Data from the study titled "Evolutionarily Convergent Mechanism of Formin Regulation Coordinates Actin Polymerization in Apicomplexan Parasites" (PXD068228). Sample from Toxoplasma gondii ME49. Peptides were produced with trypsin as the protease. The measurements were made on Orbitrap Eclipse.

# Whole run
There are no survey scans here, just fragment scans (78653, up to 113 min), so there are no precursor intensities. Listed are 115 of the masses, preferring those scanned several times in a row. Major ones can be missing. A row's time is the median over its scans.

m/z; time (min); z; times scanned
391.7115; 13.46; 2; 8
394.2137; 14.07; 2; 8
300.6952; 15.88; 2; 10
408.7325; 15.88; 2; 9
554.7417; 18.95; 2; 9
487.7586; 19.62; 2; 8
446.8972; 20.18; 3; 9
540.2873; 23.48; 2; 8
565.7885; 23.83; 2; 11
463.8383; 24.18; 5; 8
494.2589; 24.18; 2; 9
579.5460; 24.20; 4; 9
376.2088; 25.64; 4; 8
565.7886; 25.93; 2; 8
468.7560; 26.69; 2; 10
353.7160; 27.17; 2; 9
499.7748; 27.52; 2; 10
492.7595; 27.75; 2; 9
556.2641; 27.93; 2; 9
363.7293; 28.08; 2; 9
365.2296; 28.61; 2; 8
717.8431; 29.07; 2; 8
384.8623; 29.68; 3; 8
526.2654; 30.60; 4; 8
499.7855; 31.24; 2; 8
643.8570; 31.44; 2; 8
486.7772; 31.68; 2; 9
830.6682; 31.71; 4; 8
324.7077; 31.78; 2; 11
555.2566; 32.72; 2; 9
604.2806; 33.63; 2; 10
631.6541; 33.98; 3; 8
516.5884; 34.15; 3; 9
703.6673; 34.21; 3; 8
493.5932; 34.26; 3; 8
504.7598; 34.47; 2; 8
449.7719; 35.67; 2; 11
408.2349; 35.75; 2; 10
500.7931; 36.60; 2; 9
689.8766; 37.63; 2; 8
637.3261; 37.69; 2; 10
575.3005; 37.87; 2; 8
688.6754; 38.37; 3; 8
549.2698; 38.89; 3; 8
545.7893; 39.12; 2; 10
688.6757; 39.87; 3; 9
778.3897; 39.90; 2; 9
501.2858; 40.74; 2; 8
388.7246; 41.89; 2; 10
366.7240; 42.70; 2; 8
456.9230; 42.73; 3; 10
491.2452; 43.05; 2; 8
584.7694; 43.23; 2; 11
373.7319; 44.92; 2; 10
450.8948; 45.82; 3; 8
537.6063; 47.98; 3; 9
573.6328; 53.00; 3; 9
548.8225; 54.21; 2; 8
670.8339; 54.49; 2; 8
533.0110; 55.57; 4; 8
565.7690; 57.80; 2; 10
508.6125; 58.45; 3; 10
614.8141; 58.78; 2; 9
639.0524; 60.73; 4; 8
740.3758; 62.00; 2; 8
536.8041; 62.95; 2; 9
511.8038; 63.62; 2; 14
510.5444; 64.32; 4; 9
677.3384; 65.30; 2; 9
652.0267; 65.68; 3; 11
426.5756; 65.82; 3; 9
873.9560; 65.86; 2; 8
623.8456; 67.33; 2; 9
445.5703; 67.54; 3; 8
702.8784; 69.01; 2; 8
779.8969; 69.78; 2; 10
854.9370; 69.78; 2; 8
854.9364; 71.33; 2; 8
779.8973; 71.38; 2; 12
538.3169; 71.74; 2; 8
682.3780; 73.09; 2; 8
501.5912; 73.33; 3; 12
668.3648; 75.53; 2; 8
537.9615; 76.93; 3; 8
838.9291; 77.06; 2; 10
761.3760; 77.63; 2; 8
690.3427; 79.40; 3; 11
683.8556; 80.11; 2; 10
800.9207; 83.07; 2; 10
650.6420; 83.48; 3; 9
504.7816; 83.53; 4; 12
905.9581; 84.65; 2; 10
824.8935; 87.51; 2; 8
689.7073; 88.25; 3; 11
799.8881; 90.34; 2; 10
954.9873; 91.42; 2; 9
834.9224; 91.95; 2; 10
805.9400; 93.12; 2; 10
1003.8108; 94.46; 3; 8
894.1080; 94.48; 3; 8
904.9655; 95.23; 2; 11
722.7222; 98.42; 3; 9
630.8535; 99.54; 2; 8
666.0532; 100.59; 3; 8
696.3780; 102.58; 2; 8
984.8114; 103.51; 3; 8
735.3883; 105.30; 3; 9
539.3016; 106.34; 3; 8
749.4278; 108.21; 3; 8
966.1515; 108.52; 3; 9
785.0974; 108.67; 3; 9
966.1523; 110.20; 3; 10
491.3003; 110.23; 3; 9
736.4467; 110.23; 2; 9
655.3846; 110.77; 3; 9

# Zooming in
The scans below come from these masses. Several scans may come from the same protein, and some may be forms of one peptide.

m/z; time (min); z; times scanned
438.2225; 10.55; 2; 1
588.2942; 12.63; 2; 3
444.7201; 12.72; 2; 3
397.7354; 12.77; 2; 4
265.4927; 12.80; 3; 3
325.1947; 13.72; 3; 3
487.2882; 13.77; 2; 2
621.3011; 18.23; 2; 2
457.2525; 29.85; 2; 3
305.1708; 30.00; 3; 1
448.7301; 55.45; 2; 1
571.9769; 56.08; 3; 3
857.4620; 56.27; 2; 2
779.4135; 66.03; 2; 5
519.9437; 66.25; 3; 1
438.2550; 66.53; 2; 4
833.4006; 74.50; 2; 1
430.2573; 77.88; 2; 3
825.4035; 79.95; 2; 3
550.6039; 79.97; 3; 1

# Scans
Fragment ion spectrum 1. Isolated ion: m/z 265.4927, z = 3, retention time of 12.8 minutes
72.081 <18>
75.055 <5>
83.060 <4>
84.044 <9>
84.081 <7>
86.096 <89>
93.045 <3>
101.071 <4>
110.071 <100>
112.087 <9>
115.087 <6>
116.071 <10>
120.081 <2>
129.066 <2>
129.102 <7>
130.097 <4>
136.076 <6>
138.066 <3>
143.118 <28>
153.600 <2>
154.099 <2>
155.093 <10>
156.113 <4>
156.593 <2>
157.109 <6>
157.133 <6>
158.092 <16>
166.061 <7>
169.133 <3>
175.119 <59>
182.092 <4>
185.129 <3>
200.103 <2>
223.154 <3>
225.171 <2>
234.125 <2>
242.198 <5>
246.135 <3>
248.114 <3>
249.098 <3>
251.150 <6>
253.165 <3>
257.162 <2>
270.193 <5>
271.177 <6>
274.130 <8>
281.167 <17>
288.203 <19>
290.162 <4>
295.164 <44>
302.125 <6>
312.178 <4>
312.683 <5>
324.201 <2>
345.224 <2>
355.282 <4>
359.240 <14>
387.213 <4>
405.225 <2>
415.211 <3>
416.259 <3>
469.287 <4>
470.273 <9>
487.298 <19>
Top hit: GIHQALR
Certainty: 99%
Fragment matches: 175.119 = y1 | 288.203 = y2 | 359.240 = y3 | 487.298 = y4 | 312.683 = y5(2+) | 157.109 = y1-H2O | 158.092 = y1-NH3 | 270.193 = y2-H2O | 271.177 = y2-NH3 | 469.287 = y4-H2O | 470.273 = y4-NH3 | 290.162 = b3-H2O | 143.118 = a2 | 157.133 = internal AL-CO | 185.129 = internal AL | 200.103 = internal QA | 223.154 = internal IH-CO | 251.150 = internal IH | 84.044 = imm. Q-NH3 | 86.096 = imm. L/I | 101.071 = imm. Q | 110.071 = imm. H | 112.087 = imm. R-NH3

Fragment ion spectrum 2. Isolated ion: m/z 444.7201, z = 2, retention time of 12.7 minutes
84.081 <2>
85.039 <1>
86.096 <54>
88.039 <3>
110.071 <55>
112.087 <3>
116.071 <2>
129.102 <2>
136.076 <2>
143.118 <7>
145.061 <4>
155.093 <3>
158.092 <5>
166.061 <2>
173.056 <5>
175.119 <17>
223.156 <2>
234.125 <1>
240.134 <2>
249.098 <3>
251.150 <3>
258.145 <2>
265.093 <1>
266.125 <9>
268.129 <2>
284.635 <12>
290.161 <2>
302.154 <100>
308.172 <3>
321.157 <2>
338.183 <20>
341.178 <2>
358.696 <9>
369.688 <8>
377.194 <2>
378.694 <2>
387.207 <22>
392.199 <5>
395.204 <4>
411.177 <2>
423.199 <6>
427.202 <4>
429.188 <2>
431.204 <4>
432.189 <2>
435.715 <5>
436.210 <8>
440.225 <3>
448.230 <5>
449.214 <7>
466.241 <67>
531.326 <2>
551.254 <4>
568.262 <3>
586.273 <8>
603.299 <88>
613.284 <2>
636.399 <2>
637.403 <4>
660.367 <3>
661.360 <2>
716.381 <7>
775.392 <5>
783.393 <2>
Top hit: DGLHQYR
Certainty: 99%
Fragment matches: 175.119 = y1 | 338.183 = y2 | 466.241 = y3 | 603.299 = y4 | 302.154 = y4(2+) | 716.381 = y5 | 358.696 = y5(2+) | 387.207 = y6(2+) | 173.056 = b2 | 423.199 = b4 | 551.254 = b5 | 158.092 = y1-NH3 | 321.157 = y2-NH3 | 448.230 = y3-H2O | 449.214 = y3-NH3 | 586.273 = y4-NH3 | 378.694 = y6-NH3(2+) | 268.129 = b3-H2O | 88.039 = a1 | 145.061 = a2 | 258.145 = a3 | 395.204 = a4 | 435.715 = precursor-H2O(2+) | 436.210 = precursor-NH3(2+) | 223.156 = internal LH-CO | 251.150 = internal LH | 266.125 = internal HQ | 308.172 = internal GLH | 429.188 = internal HQY | 86.096 = imm. L/I | 110.071 = imm. H | 112.087 = imm. R-NH3 | 136.076 = imm. Y

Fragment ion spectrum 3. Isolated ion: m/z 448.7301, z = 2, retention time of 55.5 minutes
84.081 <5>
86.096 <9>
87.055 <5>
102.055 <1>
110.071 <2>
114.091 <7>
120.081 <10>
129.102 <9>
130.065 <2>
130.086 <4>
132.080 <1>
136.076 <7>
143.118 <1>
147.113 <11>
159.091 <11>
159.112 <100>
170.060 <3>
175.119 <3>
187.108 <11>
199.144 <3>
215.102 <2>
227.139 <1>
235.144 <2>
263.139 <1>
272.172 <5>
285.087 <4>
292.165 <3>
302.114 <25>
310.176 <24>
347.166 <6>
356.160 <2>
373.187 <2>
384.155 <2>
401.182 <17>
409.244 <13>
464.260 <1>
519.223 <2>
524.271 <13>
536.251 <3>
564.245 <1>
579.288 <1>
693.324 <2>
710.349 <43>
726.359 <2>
Top hit: SVWDVYK
Certainty: 99%
Fragment matches: 147.113 = y1 | 310.176 = y2 | 409.244 = y3 | 524.271 = y4 | 710.349 = y5 | 187.108 = b2 | 373.187 = b3 | 129.102 = y1-H2O | 130.086 = y1-NH3 | 292.165 = y2-H2O | 693.324 = y5-NH3 | 347.166 = y5-NH3(2+) | 159.112 = a2 | 215.102 = internal DV | 235.144 = internal VY-CO | 263.139 = internal VY | 302.114 = internal WD | 401.182 = internal VWD | 564.245 = internal WDVY | 84.081 = imm. K-NH3 | 136.076 = imm. Y | 159.091 = imm. W

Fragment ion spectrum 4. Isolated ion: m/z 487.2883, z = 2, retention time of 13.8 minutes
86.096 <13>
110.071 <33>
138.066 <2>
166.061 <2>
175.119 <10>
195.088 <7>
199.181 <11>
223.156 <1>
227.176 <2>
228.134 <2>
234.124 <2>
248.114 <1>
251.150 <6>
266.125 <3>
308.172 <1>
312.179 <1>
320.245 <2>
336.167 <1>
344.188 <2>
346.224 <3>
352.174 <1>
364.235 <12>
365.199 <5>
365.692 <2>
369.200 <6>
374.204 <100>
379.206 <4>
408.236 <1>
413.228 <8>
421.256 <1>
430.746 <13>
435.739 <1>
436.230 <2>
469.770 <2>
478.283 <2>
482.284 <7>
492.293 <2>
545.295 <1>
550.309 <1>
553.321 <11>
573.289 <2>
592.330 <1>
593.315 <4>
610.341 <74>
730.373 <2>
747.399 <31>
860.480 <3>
Top hit: ILHGAIGHR
Certainty: 99%
Fragment matches: 175.119 = y1 | 312.179 = y2 | 369.200 = y3 | 482.284 = y4 | 553.321 = y5 | 610.341 = y6 | 747.399 = y7 | 374.204 = y7(2+) | 860.480 = y8 | 430.746 = y8(2+) | 227.176 = b2 | 364.235 = b3 | 421.256 = b4 | 492.293 = b5 | 352.174 = y3-NH3 | 593.315 = y6-NH3 | 730.373 = y7-NH3 | 365.692 = y7-NH3(2+) | 346.224 = b3-H2O | 199.181 = a2 | 478.283 = precursor-H2O(2+) | 195.088 = internal HG | 223.156 = internal LH-CO | 251.150 = internal LH | 266.125 = internal HGA | 308.172 = internal LHG | 86.096 = imm. L/I | 110.071 = imm. H

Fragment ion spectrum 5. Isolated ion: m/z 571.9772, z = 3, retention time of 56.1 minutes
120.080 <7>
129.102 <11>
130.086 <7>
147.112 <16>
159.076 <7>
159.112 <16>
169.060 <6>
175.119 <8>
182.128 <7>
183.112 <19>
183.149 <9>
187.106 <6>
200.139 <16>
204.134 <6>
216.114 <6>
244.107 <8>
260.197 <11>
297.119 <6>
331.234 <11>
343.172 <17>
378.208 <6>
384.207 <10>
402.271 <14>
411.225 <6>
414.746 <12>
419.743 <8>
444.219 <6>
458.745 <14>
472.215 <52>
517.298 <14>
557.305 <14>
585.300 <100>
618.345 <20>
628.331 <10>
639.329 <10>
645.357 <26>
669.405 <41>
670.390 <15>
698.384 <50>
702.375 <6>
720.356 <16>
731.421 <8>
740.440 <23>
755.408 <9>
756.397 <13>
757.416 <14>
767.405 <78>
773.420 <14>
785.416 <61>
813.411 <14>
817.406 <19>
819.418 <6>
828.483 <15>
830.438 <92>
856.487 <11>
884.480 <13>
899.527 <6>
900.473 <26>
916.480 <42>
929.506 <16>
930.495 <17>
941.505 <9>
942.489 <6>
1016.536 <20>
Top hit: RADELLSVGQQDAALK
Certainty: 99%
Fragment matches: 147.112 = y1 | 260.197 = y2 | 331.234 = y3 | 402.271 = y4 | 517.298 = y5 | 645.357 = y6 | 773.420 = y7 | 830.438 = y8 | 929.506 = y9 | 1016.536 = y10 | 343.172 = b3 | 472.215 = b4 | 585.300 = b5 | 698.384 = b6 | 785.416 = b7 | 884.480 = b8 | 941.505 = b9 | 129.102 = y1-H2O | 130.086 = y1-NH3 | 628.331 = y6-NH3 | 755.408 = y7-H2O | 378.208 = y7-H2O(2+) | 813.411 = y8-NH3 | 767.405 = b7-H2O | 384.207 = b7-H2O(2+) | 444.219 = a4 | 557.305 = a5 | 670.390 = a6 | 757.416 = a7 | 856.487 = a8 | 159.112 = internal SV-CO | 187.106 = internal SV

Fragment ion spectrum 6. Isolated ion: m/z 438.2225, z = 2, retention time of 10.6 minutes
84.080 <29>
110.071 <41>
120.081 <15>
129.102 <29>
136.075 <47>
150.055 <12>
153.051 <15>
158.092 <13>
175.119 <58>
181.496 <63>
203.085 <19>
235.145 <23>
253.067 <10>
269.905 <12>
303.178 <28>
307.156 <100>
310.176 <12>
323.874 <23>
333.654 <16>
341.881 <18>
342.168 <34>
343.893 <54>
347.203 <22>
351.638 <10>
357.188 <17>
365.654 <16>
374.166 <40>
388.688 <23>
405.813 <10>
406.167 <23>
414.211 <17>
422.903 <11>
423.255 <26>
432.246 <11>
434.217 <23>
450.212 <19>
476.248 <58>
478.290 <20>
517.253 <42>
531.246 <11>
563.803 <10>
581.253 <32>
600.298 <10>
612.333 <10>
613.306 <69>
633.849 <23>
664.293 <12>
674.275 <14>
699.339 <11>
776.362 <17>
Top hit: VYHETAR
Certainty: 98%
Fragment matches: 175.119 = y1 | 347.203 = y3 | 476.248 = y4 | 613.306 = y5 | 307.156 = y5(2+) | 776.362 = y6 | 388.688 = y6(2+) | 158.092 = y1-NH3 | 235.145 = a2 | 110.071 = imm. H | 136.075 = imm. Y

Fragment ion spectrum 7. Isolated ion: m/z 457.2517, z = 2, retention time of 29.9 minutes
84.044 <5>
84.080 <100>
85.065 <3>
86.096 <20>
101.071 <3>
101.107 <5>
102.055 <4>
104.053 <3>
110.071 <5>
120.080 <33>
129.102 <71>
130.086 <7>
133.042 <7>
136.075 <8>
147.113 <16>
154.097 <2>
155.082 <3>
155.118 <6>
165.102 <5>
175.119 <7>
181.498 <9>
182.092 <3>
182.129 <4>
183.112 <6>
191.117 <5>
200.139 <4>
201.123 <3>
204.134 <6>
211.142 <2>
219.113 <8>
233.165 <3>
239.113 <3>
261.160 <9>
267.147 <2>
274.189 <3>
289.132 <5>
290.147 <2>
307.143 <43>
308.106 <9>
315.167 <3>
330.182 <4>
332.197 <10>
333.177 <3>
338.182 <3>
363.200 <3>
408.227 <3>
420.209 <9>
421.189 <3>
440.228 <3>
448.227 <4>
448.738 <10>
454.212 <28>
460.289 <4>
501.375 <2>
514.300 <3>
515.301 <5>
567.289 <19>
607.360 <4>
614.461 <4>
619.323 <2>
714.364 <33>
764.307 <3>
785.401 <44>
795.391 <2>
Top hit: KAFLFC[Carbamidomethyl]K
Certainty: 99%
Fragment matches: 147.113 = y1 | 307.143 = y2 | 454.212 = y3 | 714.364 = y5 | 785.401 = y6 | 200.139 = b2 | 460.289 = b4 | 607.360 = b5 | 129.102 = y1-H2O | 130.086 = y1-NH3 | 289.132 = y2-H2O | 182.129 = b2-H2O | 183.112 = b2-NH3 | 330.182 = b3-NH3 | 101.107 = a1 | 448.738 = precursor-NH3(2+) | 191.117 = internal AF-CO | 219.113 = internal AF | 233.165 = internal FL-CO | 261.160 = internal FL | 308.106 = internal FC[Carbamidomethyl] | 332.197 = internal AFL | 408.227 = internal FLF | 421.189 = internal LFC[Carbamidomethyl] | 84.080 = imm. K-NH3 | 86.096 = imm. L/I | 120.080 = imm. F | 133.042 = imm. C(cam)

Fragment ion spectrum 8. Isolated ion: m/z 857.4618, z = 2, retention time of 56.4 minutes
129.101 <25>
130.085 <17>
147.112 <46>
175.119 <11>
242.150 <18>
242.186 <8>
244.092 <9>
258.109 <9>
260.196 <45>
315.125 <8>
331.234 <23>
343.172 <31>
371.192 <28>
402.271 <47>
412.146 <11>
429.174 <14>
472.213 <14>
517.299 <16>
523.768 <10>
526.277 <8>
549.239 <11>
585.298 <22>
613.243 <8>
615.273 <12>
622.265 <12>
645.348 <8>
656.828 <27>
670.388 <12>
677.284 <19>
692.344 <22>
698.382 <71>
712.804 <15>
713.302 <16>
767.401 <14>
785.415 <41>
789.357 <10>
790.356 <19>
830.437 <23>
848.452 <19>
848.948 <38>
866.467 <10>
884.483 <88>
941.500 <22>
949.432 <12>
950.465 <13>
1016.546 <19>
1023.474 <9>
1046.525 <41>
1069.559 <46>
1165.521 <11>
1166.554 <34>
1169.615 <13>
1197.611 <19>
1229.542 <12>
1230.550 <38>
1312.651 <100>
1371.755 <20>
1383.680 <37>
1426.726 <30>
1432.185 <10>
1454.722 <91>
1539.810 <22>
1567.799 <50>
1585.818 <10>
Same neutral mass as scan 5, in a different charge state and at about the same time. Shared peaks include that scan's y1, y2, y3, y4, y5, y6, y8 and y10.
Top hit: RADELLSVGQQDAALK
Certainty: 99%
Fragment matches: 147.112 = y1 | 260.196 = y2 | 331.234 = y3 | 402.271 = y4 | 517.299 = y5 | 645.348 = y6 | 830.437 = y8 | 1016.546 = y10 | 1371.755 = y13 | 343.172 = b3 | 472.213 = b4 | 585.298 = b5 | 698.382 = b6 | 785.415 = b7 | 884.483 = b8 | 941.500 = b9 | 1069.559 = b10 | 1197.611 = b11 | 1312.651 = b12 | 656.828 = b12(2+) | 1383.680 = b13 | 692.344 = b13(2+) | 1454.722 = b14 | 1567.799 = b15 | 129.101 = y1-H2O | 130.085 = y1-NH3 | 242.186 = y2-H2O | 1539.810 = y15-H2O | 767.401 = b7-H2O | 866.467 = b8-H2O | 526.277 = b10-H2O(2+) | 670.388 = a6 | 1426.726 = a14 | 848.452 = precursor-H2O(2+) | 848.948 = precursor-NH3(2+) | 244.092 = internal QD | 258.109 = internal DAA | 371.192 = internal DAAL | 429.174 = internal GQQD

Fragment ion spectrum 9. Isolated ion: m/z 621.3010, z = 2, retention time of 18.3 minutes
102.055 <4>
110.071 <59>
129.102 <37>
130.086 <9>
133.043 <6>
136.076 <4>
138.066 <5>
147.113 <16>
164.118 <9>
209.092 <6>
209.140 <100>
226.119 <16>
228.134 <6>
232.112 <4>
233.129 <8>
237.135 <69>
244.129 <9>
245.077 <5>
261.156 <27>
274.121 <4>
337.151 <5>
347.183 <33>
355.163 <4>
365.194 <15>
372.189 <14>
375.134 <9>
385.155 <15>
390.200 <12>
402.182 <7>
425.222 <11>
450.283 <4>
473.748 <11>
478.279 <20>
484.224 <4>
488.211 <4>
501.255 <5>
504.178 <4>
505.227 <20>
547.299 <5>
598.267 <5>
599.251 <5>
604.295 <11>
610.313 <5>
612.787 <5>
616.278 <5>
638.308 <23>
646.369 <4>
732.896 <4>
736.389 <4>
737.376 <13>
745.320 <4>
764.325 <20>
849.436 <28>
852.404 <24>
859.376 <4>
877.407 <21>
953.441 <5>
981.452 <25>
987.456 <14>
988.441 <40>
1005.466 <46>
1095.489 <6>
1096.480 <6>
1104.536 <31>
Top hit: HVQLC[Carbamidomethyl]VDENK
Certainty: 99%
Fragment matches: 147.113 = y1 | 261.156 = y2 | 390.200 = y3 | 505.227 = y4 | 604.295 = y5 | 764.325 = y6 | 877.407 = y7 | 1005.466 = y8 | 1104.536 = y9 | 237.135 = b2 | 365.194 = b3 | 478.279 = b4 | 638.308 = b5 | 737.376 = b6 | 852.404 = b7 | 981.452 = b8 | 1095.489 = b9 | 129.102 = y1-H2O | 130.086 = y1-NH3 | 244.129 = y2-NH3 | 372.189 = y3-H2O | 987.456 = y8-H2O | 988.441 = y8-NH3 | 347.183 = b3-H2O | 209.140 = a2 | 450.283 = a4 | 610.313 = a5 | 612.787 = precursor-NH3(2+) | 228.134 = internal VQ | 245.077 = internal DE | 274.121 = internal LC[Carbamidomethyl] | 375.134 = internal C[Carbamidomethyl]VD | 402.182 = internal QLC[Carbamidomethyl] | 504.178 = internal C[Carbamidomethyl]VDE | 102.055 = imm. E | 110.071 = imm. H | 133.043 = imm. C(cam)

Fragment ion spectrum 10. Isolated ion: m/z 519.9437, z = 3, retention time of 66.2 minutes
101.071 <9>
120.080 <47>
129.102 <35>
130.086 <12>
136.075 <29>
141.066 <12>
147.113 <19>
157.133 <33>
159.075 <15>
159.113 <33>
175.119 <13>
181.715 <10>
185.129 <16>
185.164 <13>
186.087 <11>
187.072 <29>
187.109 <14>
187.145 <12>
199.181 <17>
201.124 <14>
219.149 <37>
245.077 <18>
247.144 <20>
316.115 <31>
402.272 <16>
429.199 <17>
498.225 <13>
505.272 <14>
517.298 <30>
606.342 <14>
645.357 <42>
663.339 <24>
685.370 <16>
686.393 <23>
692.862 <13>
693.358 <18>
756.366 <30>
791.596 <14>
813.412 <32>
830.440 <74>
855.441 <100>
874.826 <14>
Relative to scan 8, this peptide measures about 156.10 Da lighter. Shared peaks include that scan's y1, y4, y5, y6 and y8. Shifted by that mass: scan 8's b3 to 187.072 (b2 here), b4 to 316.115 (b3 here), b5 to 429.199 (b4 here).
Top hit: ADELLSVGQQDAALK
Certainty: 99%
Fragment matches: 147.113 = y1 | 402.272 = y4 | 517.298 = y5 | 645.357 = y6 | 830.440 = y8 | 187.072 = b2 | 316.115 = b3 | 429.199 = b4 | 129.102 = y1-H2O | 130.086 = y1-NH3 | 813.412 = y8-NH3 | 159.075 = a2 | 101.071 = imm. Q

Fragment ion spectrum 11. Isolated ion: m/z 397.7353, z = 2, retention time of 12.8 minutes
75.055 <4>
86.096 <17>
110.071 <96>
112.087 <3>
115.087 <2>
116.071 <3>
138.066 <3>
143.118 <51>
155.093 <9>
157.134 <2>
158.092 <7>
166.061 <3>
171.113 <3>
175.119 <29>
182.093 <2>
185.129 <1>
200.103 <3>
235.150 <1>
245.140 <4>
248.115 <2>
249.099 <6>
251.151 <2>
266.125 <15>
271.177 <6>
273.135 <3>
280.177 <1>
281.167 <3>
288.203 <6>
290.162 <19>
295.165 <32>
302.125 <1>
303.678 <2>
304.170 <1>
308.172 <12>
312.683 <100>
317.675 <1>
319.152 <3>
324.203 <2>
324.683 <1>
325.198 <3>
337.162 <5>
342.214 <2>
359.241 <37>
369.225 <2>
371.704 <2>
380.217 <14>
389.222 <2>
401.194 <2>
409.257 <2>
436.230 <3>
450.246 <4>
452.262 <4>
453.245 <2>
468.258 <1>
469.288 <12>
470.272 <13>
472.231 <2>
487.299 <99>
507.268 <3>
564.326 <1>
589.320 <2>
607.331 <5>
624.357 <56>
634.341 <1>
The same neutral mass as scan 1, in a different charge state and at about the same time. Shared peaks include scan 1's y1, y2, y3, y4 and y5(2+).
Top hit: GIHQALR
Certainty: 99%
Fragment matches: 175.119 = y1 | 288.203 = y2 | 359.241 = y3 | 487.299 = y4 | 624.357 = y5 | 312.683 = y5(2+) | 369.225 = y6(2+) | 171.113 = b2 | 308.172 = b3 | 436.230 = b4 | 507.268 = b5 | 158.092 = y1-NH3 | 271.177 = y2-NH3 | 342.214 = y3-NH3 | 469.288 = y4-H2O | 470.272 = y4-NH3 | 607.331 = y5-NH3 | 304.170 = y5-NH3(2+) | 290.162 = b3-H2O | 143.118 = a2 | 280.177 = a3 | 389.222 = precursor-NH3(2+) | 157.134 = internal AL-CO | 185.129 = internal AL | 200.103 = internal QA | 251.151 = internal IH | 266.125 = internal HQ | 337.162 = internal HQA | 450.246 = internal IHQA | 86.096 = imm. L/I | 110.071 = imm. H | 112.087 = imm. R-NH3

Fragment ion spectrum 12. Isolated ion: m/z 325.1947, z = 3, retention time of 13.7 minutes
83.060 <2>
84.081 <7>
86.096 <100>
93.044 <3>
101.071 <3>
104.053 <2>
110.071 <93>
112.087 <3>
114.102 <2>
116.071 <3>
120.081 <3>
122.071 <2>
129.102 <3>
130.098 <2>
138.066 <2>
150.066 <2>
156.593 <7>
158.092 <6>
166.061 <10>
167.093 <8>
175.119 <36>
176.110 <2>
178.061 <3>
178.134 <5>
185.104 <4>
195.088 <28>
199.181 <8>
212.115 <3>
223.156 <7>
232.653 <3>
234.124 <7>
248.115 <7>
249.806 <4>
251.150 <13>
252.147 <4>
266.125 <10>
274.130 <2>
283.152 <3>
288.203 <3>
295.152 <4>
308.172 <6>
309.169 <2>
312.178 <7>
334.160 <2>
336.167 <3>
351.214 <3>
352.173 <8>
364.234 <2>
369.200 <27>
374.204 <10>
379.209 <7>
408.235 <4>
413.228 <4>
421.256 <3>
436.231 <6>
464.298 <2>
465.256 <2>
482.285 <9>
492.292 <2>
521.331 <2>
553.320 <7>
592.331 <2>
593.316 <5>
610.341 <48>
Same neutral mass as scan 4, in a different charge state and at about the same time. The peaks in common include scan 4's b5, y1, y2, y3, y4, y5, y6 and y7(2+).
Top hit: ILHGAIGHR
Certainty: 99%
Fragment matches: 175.119 = y1 | 312.178 = y2 | 156.593 = y2(2+) | 369.200 = y3 | 185.104 = y3(2+) | 482.285 = y4 | 553.320 = y5 | 610.341 = y6 | 374.204 = y7(2+) | 249.806 = y7(3+) | 364.234 = b3 | 421.256 = b4 | 492.292 = b5 | 158.092 = y1-NH3 | 295.152 = y2-NH3 | 352.173 = y3-NH3 | 465.256 = y4-NH3 | 593.316 = y6-NH3 | 199.181 = a2 | 464.298 = a5 | 167.093 = internal HG-CO | 195.088 = internal HG | 223.156 = internal LH-CO | 251.150 = internal LH | 266.125 = internal HGA | 308.172 = internal LHG | 379.209 = internal LHGA | 86.096 = imm. L/I | 110.071 = imm. H | 112.087 = imm. R-NH3

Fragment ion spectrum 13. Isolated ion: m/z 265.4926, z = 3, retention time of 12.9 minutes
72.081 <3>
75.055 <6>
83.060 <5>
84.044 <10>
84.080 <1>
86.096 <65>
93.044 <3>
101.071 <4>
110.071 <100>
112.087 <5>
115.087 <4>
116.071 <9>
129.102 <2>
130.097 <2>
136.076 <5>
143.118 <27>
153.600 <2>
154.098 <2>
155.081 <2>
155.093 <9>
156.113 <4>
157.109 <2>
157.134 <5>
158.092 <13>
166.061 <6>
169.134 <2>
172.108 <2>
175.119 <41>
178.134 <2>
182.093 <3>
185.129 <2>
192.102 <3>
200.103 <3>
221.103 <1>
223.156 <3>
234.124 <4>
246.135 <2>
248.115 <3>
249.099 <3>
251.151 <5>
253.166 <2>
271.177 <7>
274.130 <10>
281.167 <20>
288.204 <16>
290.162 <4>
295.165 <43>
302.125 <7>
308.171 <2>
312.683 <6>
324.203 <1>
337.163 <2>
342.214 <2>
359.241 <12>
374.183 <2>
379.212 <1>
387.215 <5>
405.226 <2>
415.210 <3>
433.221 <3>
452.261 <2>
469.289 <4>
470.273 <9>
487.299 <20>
Same neutral mass as scan 11, in a different charge state and at about the same time. Recurring here: that scan's b3, y1, y2, y3, y4 and y5(2+).
Top hit: GIHQALR
Certainty: 99%
Fragment matches: 175.119 = y1 | 288.204 = y2 | 359.241 = y3 | 487.299 = y4 | 312.683 = y5(2+) | 308.171 = b3 | 157.109 = y1-H2O | 158.092 = y1-NH3 | 271.177 = y2-NH3 | 342.214 = y3-NH3 | 469.289 = y4-H2O | 470.273 = y4-NH3 | 290.162 = b3-H2O | 143.118 = a2 | 157.134 = internal AL-CO | 172.108 = internal QA-CO | 185.129 = internal AL | 200.103 = internal QA | 223.156 = internal IH-CO | 251.151 = internal IH | 337.163 = internal HQA | 379.212 = internal IHQ | 84.044 = imm. Q-NH3 | 86.096 = imm. L/I | 101.071 = imm. Q | 110.071 = imm. H | 112.087 = imm. R-NH3

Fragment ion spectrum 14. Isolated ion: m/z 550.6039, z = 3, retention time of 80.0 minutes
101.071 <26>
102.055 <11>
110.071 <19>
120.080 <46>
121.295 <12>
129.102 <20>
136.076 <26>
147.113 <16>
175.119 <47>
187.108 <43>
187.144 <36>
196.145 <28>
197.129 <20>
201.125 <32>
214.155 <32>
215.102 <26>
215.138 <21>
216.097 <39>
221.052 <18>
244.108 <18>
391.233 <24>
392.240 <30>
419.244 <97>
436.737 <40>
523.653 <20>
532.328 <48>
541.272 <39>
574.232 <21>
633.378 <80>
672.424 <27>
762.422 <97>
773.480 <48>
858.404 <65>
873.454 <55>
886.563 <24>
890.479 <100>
Top hit: SQGWDSVQETIMIR
Certainty: 99%
Fragment matches: 175.119 = y1 | 419.244 = y3 | 532.328 = y4 | 633.378 = y5 | 762.422 = y6 | 890.479 = y7 | 216.097 = b2 | 574.232 = b5 | 873.454 = y7-NH3 | 436.737 = y7-H2O(2+) | 187.108 = internal SV | 187.144 = internal TI-CO | 197.129 = internal TI-H2O | 215.138 = internal TI | 244.108 = internal GW | 101.071 = imm. Q | 102.055 = imm. E

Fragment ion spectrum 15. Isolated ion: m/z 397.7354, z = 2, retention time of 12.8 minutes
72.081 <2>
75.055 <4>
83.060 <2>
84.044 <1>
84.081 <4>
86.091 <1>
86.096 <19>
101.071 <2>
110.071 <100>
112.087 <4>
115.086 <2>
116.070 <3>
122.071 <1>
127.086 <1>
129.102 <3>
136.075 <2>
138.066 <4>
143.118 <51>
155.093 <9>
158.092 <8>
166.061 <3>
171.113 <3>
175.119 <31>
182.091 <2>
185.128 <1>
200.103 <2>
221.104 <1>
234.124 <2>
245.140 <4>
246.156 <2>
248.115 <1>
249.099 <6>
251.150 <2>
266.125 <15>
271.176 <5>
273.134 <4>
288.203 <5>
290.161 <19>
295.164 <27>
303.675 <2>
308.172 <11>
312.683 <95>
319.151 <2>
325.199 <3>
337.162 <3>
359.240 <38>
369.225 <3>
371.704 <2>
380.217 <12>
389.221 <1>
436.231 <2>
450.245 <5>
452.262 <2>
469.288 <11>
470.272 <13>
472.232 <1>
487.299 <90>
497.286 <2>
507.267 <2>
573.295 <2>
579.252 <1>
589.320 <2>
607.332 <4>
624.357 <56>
The same neutral mass as scan 1, in a different charge state and at about the same time. The peaks in common include scan 1's y1, y2, y3, y4 and y5(2+).
Top hit: GIHQALR
Certainty: 99%
Fragment matches: 175.119 = y1 | 288.203 = y2 | 359.240 = y3 | 487.299 = y4 | 624.357 = y5 | 312.683 = y5(2+) | 369.225 = y6(2+) | 171.113 = b2 | 308.172 = b3 | 436.231 = b4 | 507.267 = b5 | 158.092 = y1-NH3 | 271.176 = y2-NH3 | 469.288 = y4-H2O | 470.272 = y4-NH3 | 607.332 = y5-NH3 | 290.161 = b3-H2O | 143.118 = a2 | 389.221 = precursor-NH3(2+) | 185.128 = internal AL | 200.103 = internal QA | 251.150 = internal IH | 266.125 = internal HQ | 337.162 = internal HQA | 450.245 = internal IHQA | 84.044 = imm. Q-NH3 | 86.096 = imm. L/I | 101.071 = imm. Q | 110.071 = imm. H | 112.087 = imm. R-NH3

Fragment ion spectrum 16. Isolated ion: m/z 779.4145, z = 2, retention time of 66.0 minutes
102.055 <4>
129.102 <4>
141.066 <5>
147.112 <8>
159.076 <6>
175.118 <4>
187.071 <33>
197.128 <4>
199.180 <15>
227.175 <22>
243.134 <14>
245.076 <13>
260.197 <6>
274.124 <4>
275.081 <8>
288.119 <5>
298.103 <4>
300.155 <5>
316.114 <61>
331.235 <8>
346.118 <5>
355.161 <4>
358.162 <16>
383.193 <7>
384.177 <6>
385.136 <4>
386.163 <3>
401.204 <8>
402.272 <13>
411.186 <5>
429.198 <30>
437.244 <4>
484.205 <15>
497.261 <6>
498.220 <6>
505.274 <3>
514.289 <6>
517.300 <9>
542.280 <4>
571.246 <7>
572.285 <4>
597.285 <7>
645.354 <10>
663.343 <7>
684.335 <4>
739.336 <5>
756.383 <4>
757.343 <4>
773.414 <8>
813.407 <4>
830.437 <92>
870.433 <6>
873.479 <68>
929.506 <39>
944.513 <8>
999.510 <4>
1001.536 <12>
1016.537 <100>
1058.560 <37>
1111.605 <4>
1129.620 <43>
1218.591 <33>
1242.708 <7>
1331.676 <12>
The same neutral mass as scan 10, in a different charge state and at about the same time. Shared peaks include scan 10's b2, b3, b4, y1, y4, y5, y6 and y8.
Top hit: ADELLSVGQQDAALK
Certainty: 90%
Fragment matches: 147.112 = y1 | 260.197 = y2 | 331.235 = y3 | 402.272 = y4 | 517.300 = y5 | 645.354 = y6 | 773.414 = y7 | 830.437 = y8 | 929.506 = y9 | 1016.537 = y10 | 1129.620 = y11 | 1242.708 = y12 | 187.071 = b2 | 316.114 = b3 | 429.198 = b4 | 542.280 = b5 | 129.102 = y1-H2O | 756.383 = y7-NH3 | 813.407 = y8-NH3 | 999.510 = y10-NH3 | 1111.605 = y11-H2O | 298.103 = b3-H2O | 411.186 = b4-H2O | 159.076 = a2 | 288.119 = a3 | 401.204 = a4 | 514.289 = a5 | 199.180 = internal LL-CO | 227.175 = internal LL | 243.134 = internal EL | 245.076 = internal DE | 358.162 = internal DEL | 102.055 = imm. E

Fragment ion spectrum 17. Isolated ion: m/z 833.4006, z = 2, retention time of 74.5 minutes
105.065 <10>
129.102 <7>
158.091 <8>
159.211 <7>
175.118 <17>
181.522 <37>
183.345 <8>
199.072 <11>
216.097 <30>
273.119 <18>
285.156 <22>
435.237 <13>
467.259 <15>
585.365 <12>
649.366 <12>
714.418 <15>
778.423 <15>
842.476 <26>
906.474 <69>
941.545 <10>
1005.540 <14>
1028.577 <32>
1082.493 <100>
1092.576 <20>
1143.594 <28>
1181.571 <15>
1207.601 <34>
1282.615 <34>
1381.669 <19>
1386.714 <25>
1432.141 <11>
Relative to scan 14, the neutral mass is about 16.00 Da heavier. Recurring here: that scan's b2 and y1. Moved by the same mass: scan 14's y3 to 435.237, y5 to 649.366, y6 to 778.423, y7 to 906.474.
Top hit: SQGWDSVQETIM[Oxidation]IR
Certainty: 99%
Fragment matches: 175.118 = y1 | 435.237 = y3 | 649.366 = y5 | 778.423 = y6 | 906.474 = y7 | 1005.540 = y8 | 1092.576 = y9 | 1207.601 = y10 | 216.097 = b2 | 273.119 = b3 | 158.091 = y1-NH3 | 714.418 = y6-CH4SO | 842.476 = y7-CH4SO | 941.545 = y8-CH4SO | 1028.577 = y9-CH4SO | 1143.594 = y10-CH4SO | 199.072 = b2-NH3

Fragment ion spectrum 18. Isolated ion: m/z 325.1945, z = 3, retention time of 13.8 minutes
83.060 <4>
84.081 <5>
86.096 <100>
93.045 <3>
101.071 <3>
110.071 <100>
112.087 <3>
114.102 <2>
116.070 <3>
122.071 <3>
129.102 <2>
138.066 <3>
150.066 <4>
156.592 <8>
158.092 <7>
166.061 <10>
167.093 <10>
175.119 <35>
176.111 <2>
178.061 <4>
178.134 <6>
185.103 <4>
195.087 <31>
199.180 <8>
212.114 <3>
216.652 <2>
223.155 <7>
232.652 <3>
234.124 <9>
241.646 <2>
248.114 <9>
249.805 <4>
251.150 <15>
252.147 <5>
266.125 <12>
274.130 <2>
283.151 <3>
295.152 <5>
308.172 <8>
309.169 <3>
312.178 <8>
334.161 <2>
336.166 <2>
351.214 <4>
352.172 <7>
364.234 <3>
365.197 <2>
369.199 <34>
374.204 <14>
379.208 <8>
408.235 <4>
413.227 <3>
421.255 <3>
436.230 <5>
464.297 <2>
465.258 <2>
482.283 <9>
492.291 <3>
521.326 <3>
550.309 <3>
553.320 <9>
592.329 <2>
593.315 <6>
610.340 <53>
The same neutral mass as scan 4, in a different charge state and at about the same time. Recurring here: scan 4's b5, y1, y2, y3, y4, y5, y6 and y7(2+).
Top hit: ILHGAIGHR
Certainty: 99%
Fragment matches: 175.119 = y1 | 312.178 = y2 | 156.592 = y2(2+) | 369.199 = y3 | 185.103 = y3(2+) | 482.283 = y4 | 241.646 = y4(2+) | 553.320 = y5 | 610.340 = y6 | 374.204 = y7(2+) | 249.805 = y7(3+) | 364.234 = b3 | 421.255 = b4 | 492.291 = b5 | 158.092 = y1-NH3 | 295.152 = y2-NH3 | 352.172 = y3-NH3 | 465.258 = y4-NH3 | 593.315 = y6-NH3 | 199.180 = a2 | 464.297 = a5 | 167.093 = internal HG-CO | 195.087 = internal HG | 223.155 = internal LH-CO | 251.150 = internal LH | 266.125 = internal HGA | 308.172 = internal LHG | 379.208 = internal LHGA | 86.096 = imm. L/I | 110.071 = imm. H | 112.087 = imm. R-NH3

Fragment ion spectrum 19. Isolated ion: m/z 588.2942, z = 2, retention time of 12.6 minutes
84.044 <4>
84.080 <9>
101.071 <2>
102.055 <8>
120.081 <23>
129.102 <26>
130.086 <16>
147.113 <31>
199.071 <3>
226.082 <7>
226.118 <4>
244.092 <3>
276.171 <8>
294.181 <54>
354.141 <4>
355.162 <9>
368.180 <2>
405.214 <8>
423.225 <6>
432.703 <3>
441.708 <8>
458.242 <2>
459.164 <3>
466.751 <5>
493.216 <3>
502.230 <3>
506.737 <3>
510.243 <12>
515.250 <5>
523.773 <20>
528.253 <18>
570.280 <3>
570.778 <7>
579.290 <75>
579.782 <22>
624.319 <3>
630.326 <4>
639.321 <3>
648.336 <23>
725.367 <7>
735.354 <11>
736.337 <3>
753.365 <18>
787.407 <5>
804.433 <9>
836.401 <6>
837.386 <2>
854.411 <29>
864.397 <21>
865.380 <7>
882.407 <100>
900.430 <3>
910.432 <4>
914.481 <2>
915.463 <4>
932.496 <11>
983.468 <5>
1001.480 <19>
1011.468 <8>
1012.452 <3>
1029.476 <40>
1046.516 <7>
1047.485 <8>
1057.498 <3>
Top hit: ENQRPQEFK
Certainty: 99%
Fragment matches: 147.113 = y1 | 294.181 = y2 | 423.225 = y3 | 648.336 = y5 | 804.433 = y6 | 932.496 = y7 | 466.751 = y7(2+) | 523.773 = y8(2+) | 244.092 = b2 | 528.253 = b4 | 753.365 = b6 | 882.407 = b7 | 441.708 = b7(2+) | 1029.476 = b8 | 129.102 = y1-H2O | 130.086 = y1-NH3 | 276.171 = y2-H2O | 405.214 = y3-H2O | 630.326 = y5-H2O | 787.407 = y6-NH3 | 914.481 = y7-H2O | 915.463 = y7-NH3 | 458.242 = y7-NH3(2+) | 226.082 = b2-H2O | 354.141 = b3-H2O | 510.243 = b4-H2O | 735.354 = b6-H2O | 736.337 = b6-NH3 | 368.180 = b6-H2O(2+) | 864.397 = b7-H2O | 865.380 = b7-NH3 | 432.703 = b7-H2O(2+) | 1011.468 = b8-H2O | 1012.452 = b8-NH3 | 102.055 = a1 | 725.367 = a6 | 854.411 = a7 | 1001.480 = a8 | 579.290 = precursor-H2O(2+) | 579.782 = precursor-NH3(2+) | 226.118 = internal PQ | 355.162 = internal PQE | 502.230 = internal PQEF | 84.044 = imm. E-H2O | 84.080 = imm. K-NH3 | 101.071 = imm. Q | 120.081 = imm. F

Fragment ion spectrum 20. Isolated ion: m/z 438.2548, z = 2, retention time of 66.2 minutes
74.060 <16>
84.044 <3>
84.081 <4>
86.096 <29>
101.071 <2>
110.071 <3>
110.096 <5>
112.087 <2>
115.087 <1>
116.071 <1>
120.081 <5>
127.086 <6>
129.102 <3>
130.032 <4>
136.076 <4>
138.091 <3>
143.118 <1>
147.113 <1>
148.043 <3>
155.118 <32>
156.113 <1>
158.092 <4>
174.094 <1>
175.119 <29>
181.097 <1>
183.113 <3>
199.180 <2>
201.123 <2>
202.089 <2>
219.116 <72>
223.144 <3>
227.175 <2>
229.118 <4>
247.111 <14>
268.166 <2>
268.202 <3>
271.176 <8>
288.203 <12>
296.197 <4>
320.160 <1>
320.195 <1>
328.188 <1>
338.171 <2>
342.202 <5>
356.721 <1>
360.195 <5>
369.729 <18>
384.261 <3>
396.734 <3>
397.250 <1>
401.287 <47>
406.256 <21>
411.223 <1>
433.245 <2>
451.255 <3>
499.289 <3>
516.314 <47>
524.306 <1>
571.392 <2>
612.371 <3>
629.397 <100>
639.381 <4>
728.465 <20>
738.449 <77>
Top hit: M[Oxidation]VLDLLR
Certainty: 99%
Fragment matches: 175.119 = y1 | 288.203 = y2 | 401.287 = y3 | 516.314 = y4 | 629.397 = y5 | 728.465 = y6 | 247.111 = b2 | 360.195 = b3 | 158.092 = y1-NH3 | 271.176 = y2-NH3 | 384.261 = y3-NH3 | 499.289 = y4-NH3 | 612.371 = y5-NH3 | 183.113 = b2-CH4SO | 296.197 = b3-CH4SO | 411.223 = b4-CH4SO | 524.306 = b5-CH4SO | 219.116 = a2 | 406.256 = precursor-CH4SO(2+) | 199.180 = internal LL-CO | 201.123 = internal LD-CO | 227.175 = internal LL | 229.118 = internal LD | 328.188 = internal VLD | 342.202 = internal LDL | 86.096 = imm. L/I | 112.087 = imm. R-NH3

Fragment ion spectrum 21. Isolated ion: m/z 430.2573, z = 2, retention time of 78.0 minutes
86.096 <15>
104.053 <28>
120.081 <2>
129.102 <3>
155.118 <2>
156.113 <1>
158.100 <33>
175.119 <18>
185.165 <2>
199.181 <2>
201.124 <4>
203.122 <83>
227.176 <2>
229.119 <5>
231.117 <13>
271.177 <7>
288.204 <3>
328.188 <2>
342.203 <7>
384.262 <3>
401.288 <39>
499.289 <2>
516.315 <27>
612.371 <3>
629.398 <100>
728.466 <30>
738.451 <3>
Compared with scan 20, the neutral mass is about 16.00 Da lighter. The peaks in common include scan 20's y1, y2, y3, y4, y5 and y6. Moved by the same mass: that scan's b2 to 231.117.
Top hit: MVLDLLR
Certainty: 99%
Fragment matches: 175.119 = y1 | 288.204 = y2 | 401.288 = y3 | 516.315 = y4 | 629.398 = y5 | 728.466 = y6 | 231.117 = b2 | 271.177 = y2-NH3 | 384.262 = y3-NH3 | 499.289 = y4-NH3 | 612.371 = y5-NH3 | 203.122 = a2 | 199.181 = internal LL-CO | 201.124 = internal LD-CO | 227.176 = internal LL | 229.119 = internal LD | 328.188 = internal VLD | 342.203 = internal LDL | 86.096 = imm. L/I | 104.053 = imm. M

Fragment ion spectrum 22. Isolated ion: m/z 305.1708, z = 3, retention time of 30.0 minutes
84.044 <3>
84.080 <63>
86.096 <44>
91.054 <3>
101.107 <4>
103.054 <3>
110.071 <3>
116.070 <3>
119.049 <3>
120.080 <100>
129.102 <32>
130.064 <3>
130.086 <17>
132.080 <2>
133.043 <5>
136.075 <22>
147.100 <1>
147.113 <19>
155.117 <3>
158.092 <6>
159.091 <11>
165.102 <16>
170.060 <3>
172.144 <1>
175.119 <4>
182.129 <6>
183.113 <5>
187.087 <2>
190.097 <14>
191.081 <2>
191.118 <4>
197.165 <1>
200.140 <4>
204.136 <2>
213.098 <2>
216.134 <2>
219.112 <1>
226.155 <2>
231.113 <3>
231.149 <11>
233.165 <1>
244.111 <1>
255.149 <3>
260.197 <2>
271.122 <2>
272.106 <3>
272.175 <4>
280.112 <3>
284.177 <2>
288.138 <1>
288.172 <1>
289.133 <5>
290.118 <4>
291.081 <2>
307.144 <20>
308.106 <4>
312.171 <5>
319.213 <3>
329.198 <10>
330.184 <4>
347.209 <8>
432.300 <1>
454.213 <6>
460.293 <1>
Same neutral mass as scan 7, in a different charge state and at about the same time. Shared peaks include scan 7's b2, b4, y1, y2 and y3.
Top hit: KAFLFC[Carbamidomethyl]K
Certainty: 99%
Fragment matches: 147.113 = y1 | 307.144 = y2 | 454.213 = y3 | 200.140 = b2 | 347.209 = b3 | 460.293 = b4 | 129.102 = y1-H2O | 130.086 = y1-NH3 | 289.133 = y2-H2O | 290.118 = y2-NH3 | 182.129 = b2-H2O | 183.113 = b2-NH3 | 329.198 = b3-H2O | 330.184 = b3-NH3 | 165.102 = b3-H2O(2+) | 101.107 = a1 | 172.144 = a2 | 319.213 = a3 | 432.300 = a4 | 191.118 = internal AF-CO | 219.112 = internal AF | 280.112 = internal FC[Carbamidomethyl]-CO | 308.106 = internal FC[Carbamidomethyl] | 84.080 = imm. K-NH3 | 86.096 = imm. L/I | 120.080 = imm. F | 133.043 = imm. C(cam)

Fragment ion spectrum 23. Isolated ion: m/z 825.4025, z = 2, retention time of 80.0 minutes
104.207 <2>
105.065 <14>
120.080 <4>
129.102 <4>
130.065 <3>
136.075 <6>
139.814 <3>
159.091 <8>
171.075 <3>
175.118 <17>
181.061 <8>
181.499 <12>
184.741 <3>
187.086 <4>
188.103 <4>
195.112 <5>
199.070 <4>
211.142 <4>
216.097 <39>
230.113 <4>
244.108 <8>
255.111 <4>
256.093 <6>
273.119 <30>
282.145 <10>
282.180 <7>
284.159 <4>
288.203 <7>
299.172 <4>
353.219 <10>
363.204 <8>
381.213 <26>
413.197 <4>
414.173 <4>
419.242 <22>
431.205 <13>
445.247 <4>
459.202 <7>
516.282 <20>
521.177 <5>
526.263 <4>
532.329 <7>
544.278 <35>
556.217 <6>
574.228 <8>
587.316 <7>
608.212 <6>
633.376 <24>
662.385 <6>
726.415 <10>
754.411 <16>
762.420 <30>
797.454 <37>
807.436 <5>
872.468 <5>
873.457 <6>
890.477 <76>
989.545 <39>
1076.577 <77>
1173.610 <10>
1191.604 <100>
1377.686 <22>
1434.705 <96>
Same neutral mass as scan 14, at another charge and at about the same time. The peaks in common include scan 14's b2, b5, y1, y3, y4, y5, y6 and y7.
Top hit: SQGWDSVQETIMIR
Certainty: 99%
Fragment matches: 175.118 = y1 | 288.203 = y2 | 419.242 = y3 | 532.329 = y4 | 633.376 = y5 | 762.420 = y6 | 890.477 = y7 | 989.545 = y8 | 1076.577 = y9 | 1191.604 = y10 | 1377.686 = y11 | 1434.705 = y12 | 216.097 = b2 | 273.119 = b3 | 459.202 = b4 | 574.228 = b5 | 872.468 = y7-H2O | 873.457 = y7-NH3 | 199.070 = b2-NH3 | 255.111 = b3-H2O | 256.093 = b3-NH3 | 556.217 = b5-H2O | 188.103 = a2 | 431.205 = a4 | 244.108 = internal GW | 159.091 = imm. W

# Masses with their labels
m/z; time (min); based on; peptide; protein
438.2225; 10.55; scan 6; VYHETAR; Eukaryotic initiation factor-3 subunit 10, putative (S8GP08)
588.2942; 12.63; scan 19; ENQRPQEFK; Eukaryotic initiation factor-3 subunit 10, putative (S8GP08)
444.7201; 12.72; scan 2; DGLHQYR; Eukaryotic initiation factor-3 subunit 10, putative (S8GP08)
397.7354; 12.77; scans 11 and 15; GIHQALR; Eukaryotic initiation factor-3 subunit 10, putative (S8GP08)
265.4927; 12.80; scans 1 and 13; GIHQALR; Eukaryotic initiation factor-3 subunit 10, putative (S8GP08)
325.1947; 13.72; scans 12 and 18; ILHGAIGHR; Eukaryotic initiation factor-3 subunit 10, putative (S8GP08)
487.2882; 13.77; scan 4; ILHGAIGHR; Eukaryotic initiation factor-3 subunit 10, putative (S8GP08)
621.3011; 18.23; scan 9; HVQLC[Carbamidomethyl]VDENK; Eukaryotic initiation factor-3 subunit 10, putative (S8GP08)
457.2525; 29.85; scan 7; KAFLFC[Carbamidomethyl]K; Eukaryotic initiation factor-3 subunit 10, putative (S8GP08)
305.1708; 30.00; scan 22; KAFLFC[Carbamidomethyl]K; Eukaryotic initiation factor-3 subunit 10, putative (S8GP08)
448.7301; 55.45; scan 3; SVWDVYK; Eukaryotic initiation factor-3 subunit 10, putative (S8GP08)
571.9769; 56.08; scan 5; RADELLSVGQQDAALK; Eukaryotic initiation factor-3 subunit 10, putative (S8GP08)
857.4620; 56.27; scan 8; RADELLSVGQQDAALK; Eukaryotic initiation factor-3 subunit 10, putative (S8GP08)
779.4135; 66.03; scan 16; ADELLSVGQQDAALK; Eukaryotic initiation factor-3 subunit 10, putative (S8GP08)
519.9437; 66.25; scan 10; ADELLSVGQQDAALK; Eukaryotic initiation factor-3 subunit 10, putative (S8GP08)
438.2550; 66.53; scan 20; M[Oxidation]VLDLLR; Eukaryotic initiation factor-3 subunit 10, putative (S8GP08)
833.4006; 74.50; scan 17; SQGWDSVQETIM[Oxidation]IR; Eukaryotic initiation factor-3 subunit 10, putative (S8GP08)
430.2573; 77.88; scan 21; MVLDLLR; Eukaryotic initiation factor-3 subunit 10, putative (S8GP08)
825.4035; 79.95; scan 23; SQGWDSVQETIMIR; Eukaryotic initiation factor-3 subunit 10, putative (S8GP08)
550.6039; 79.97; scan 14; SQGWDSVQETIMIR; Eukaryotic initiation factor-3 subunit 10, putative (S8GP08)

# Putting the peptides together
- Scans 1, 2, 3, 4, 5, 6, 7, 8, 9, 10, 11, 12, 13, 14, 15, 16, 17, 18, 19, 20, 21, 22 and 23: 12 peptides of Eukaryotic initiation factor-3 subunit 10, putative (TGME49_201680, S8GP08). These scans cover residues 13-37, 41-64, 70-76, 158-178 and 186-208 of its 1033 residues.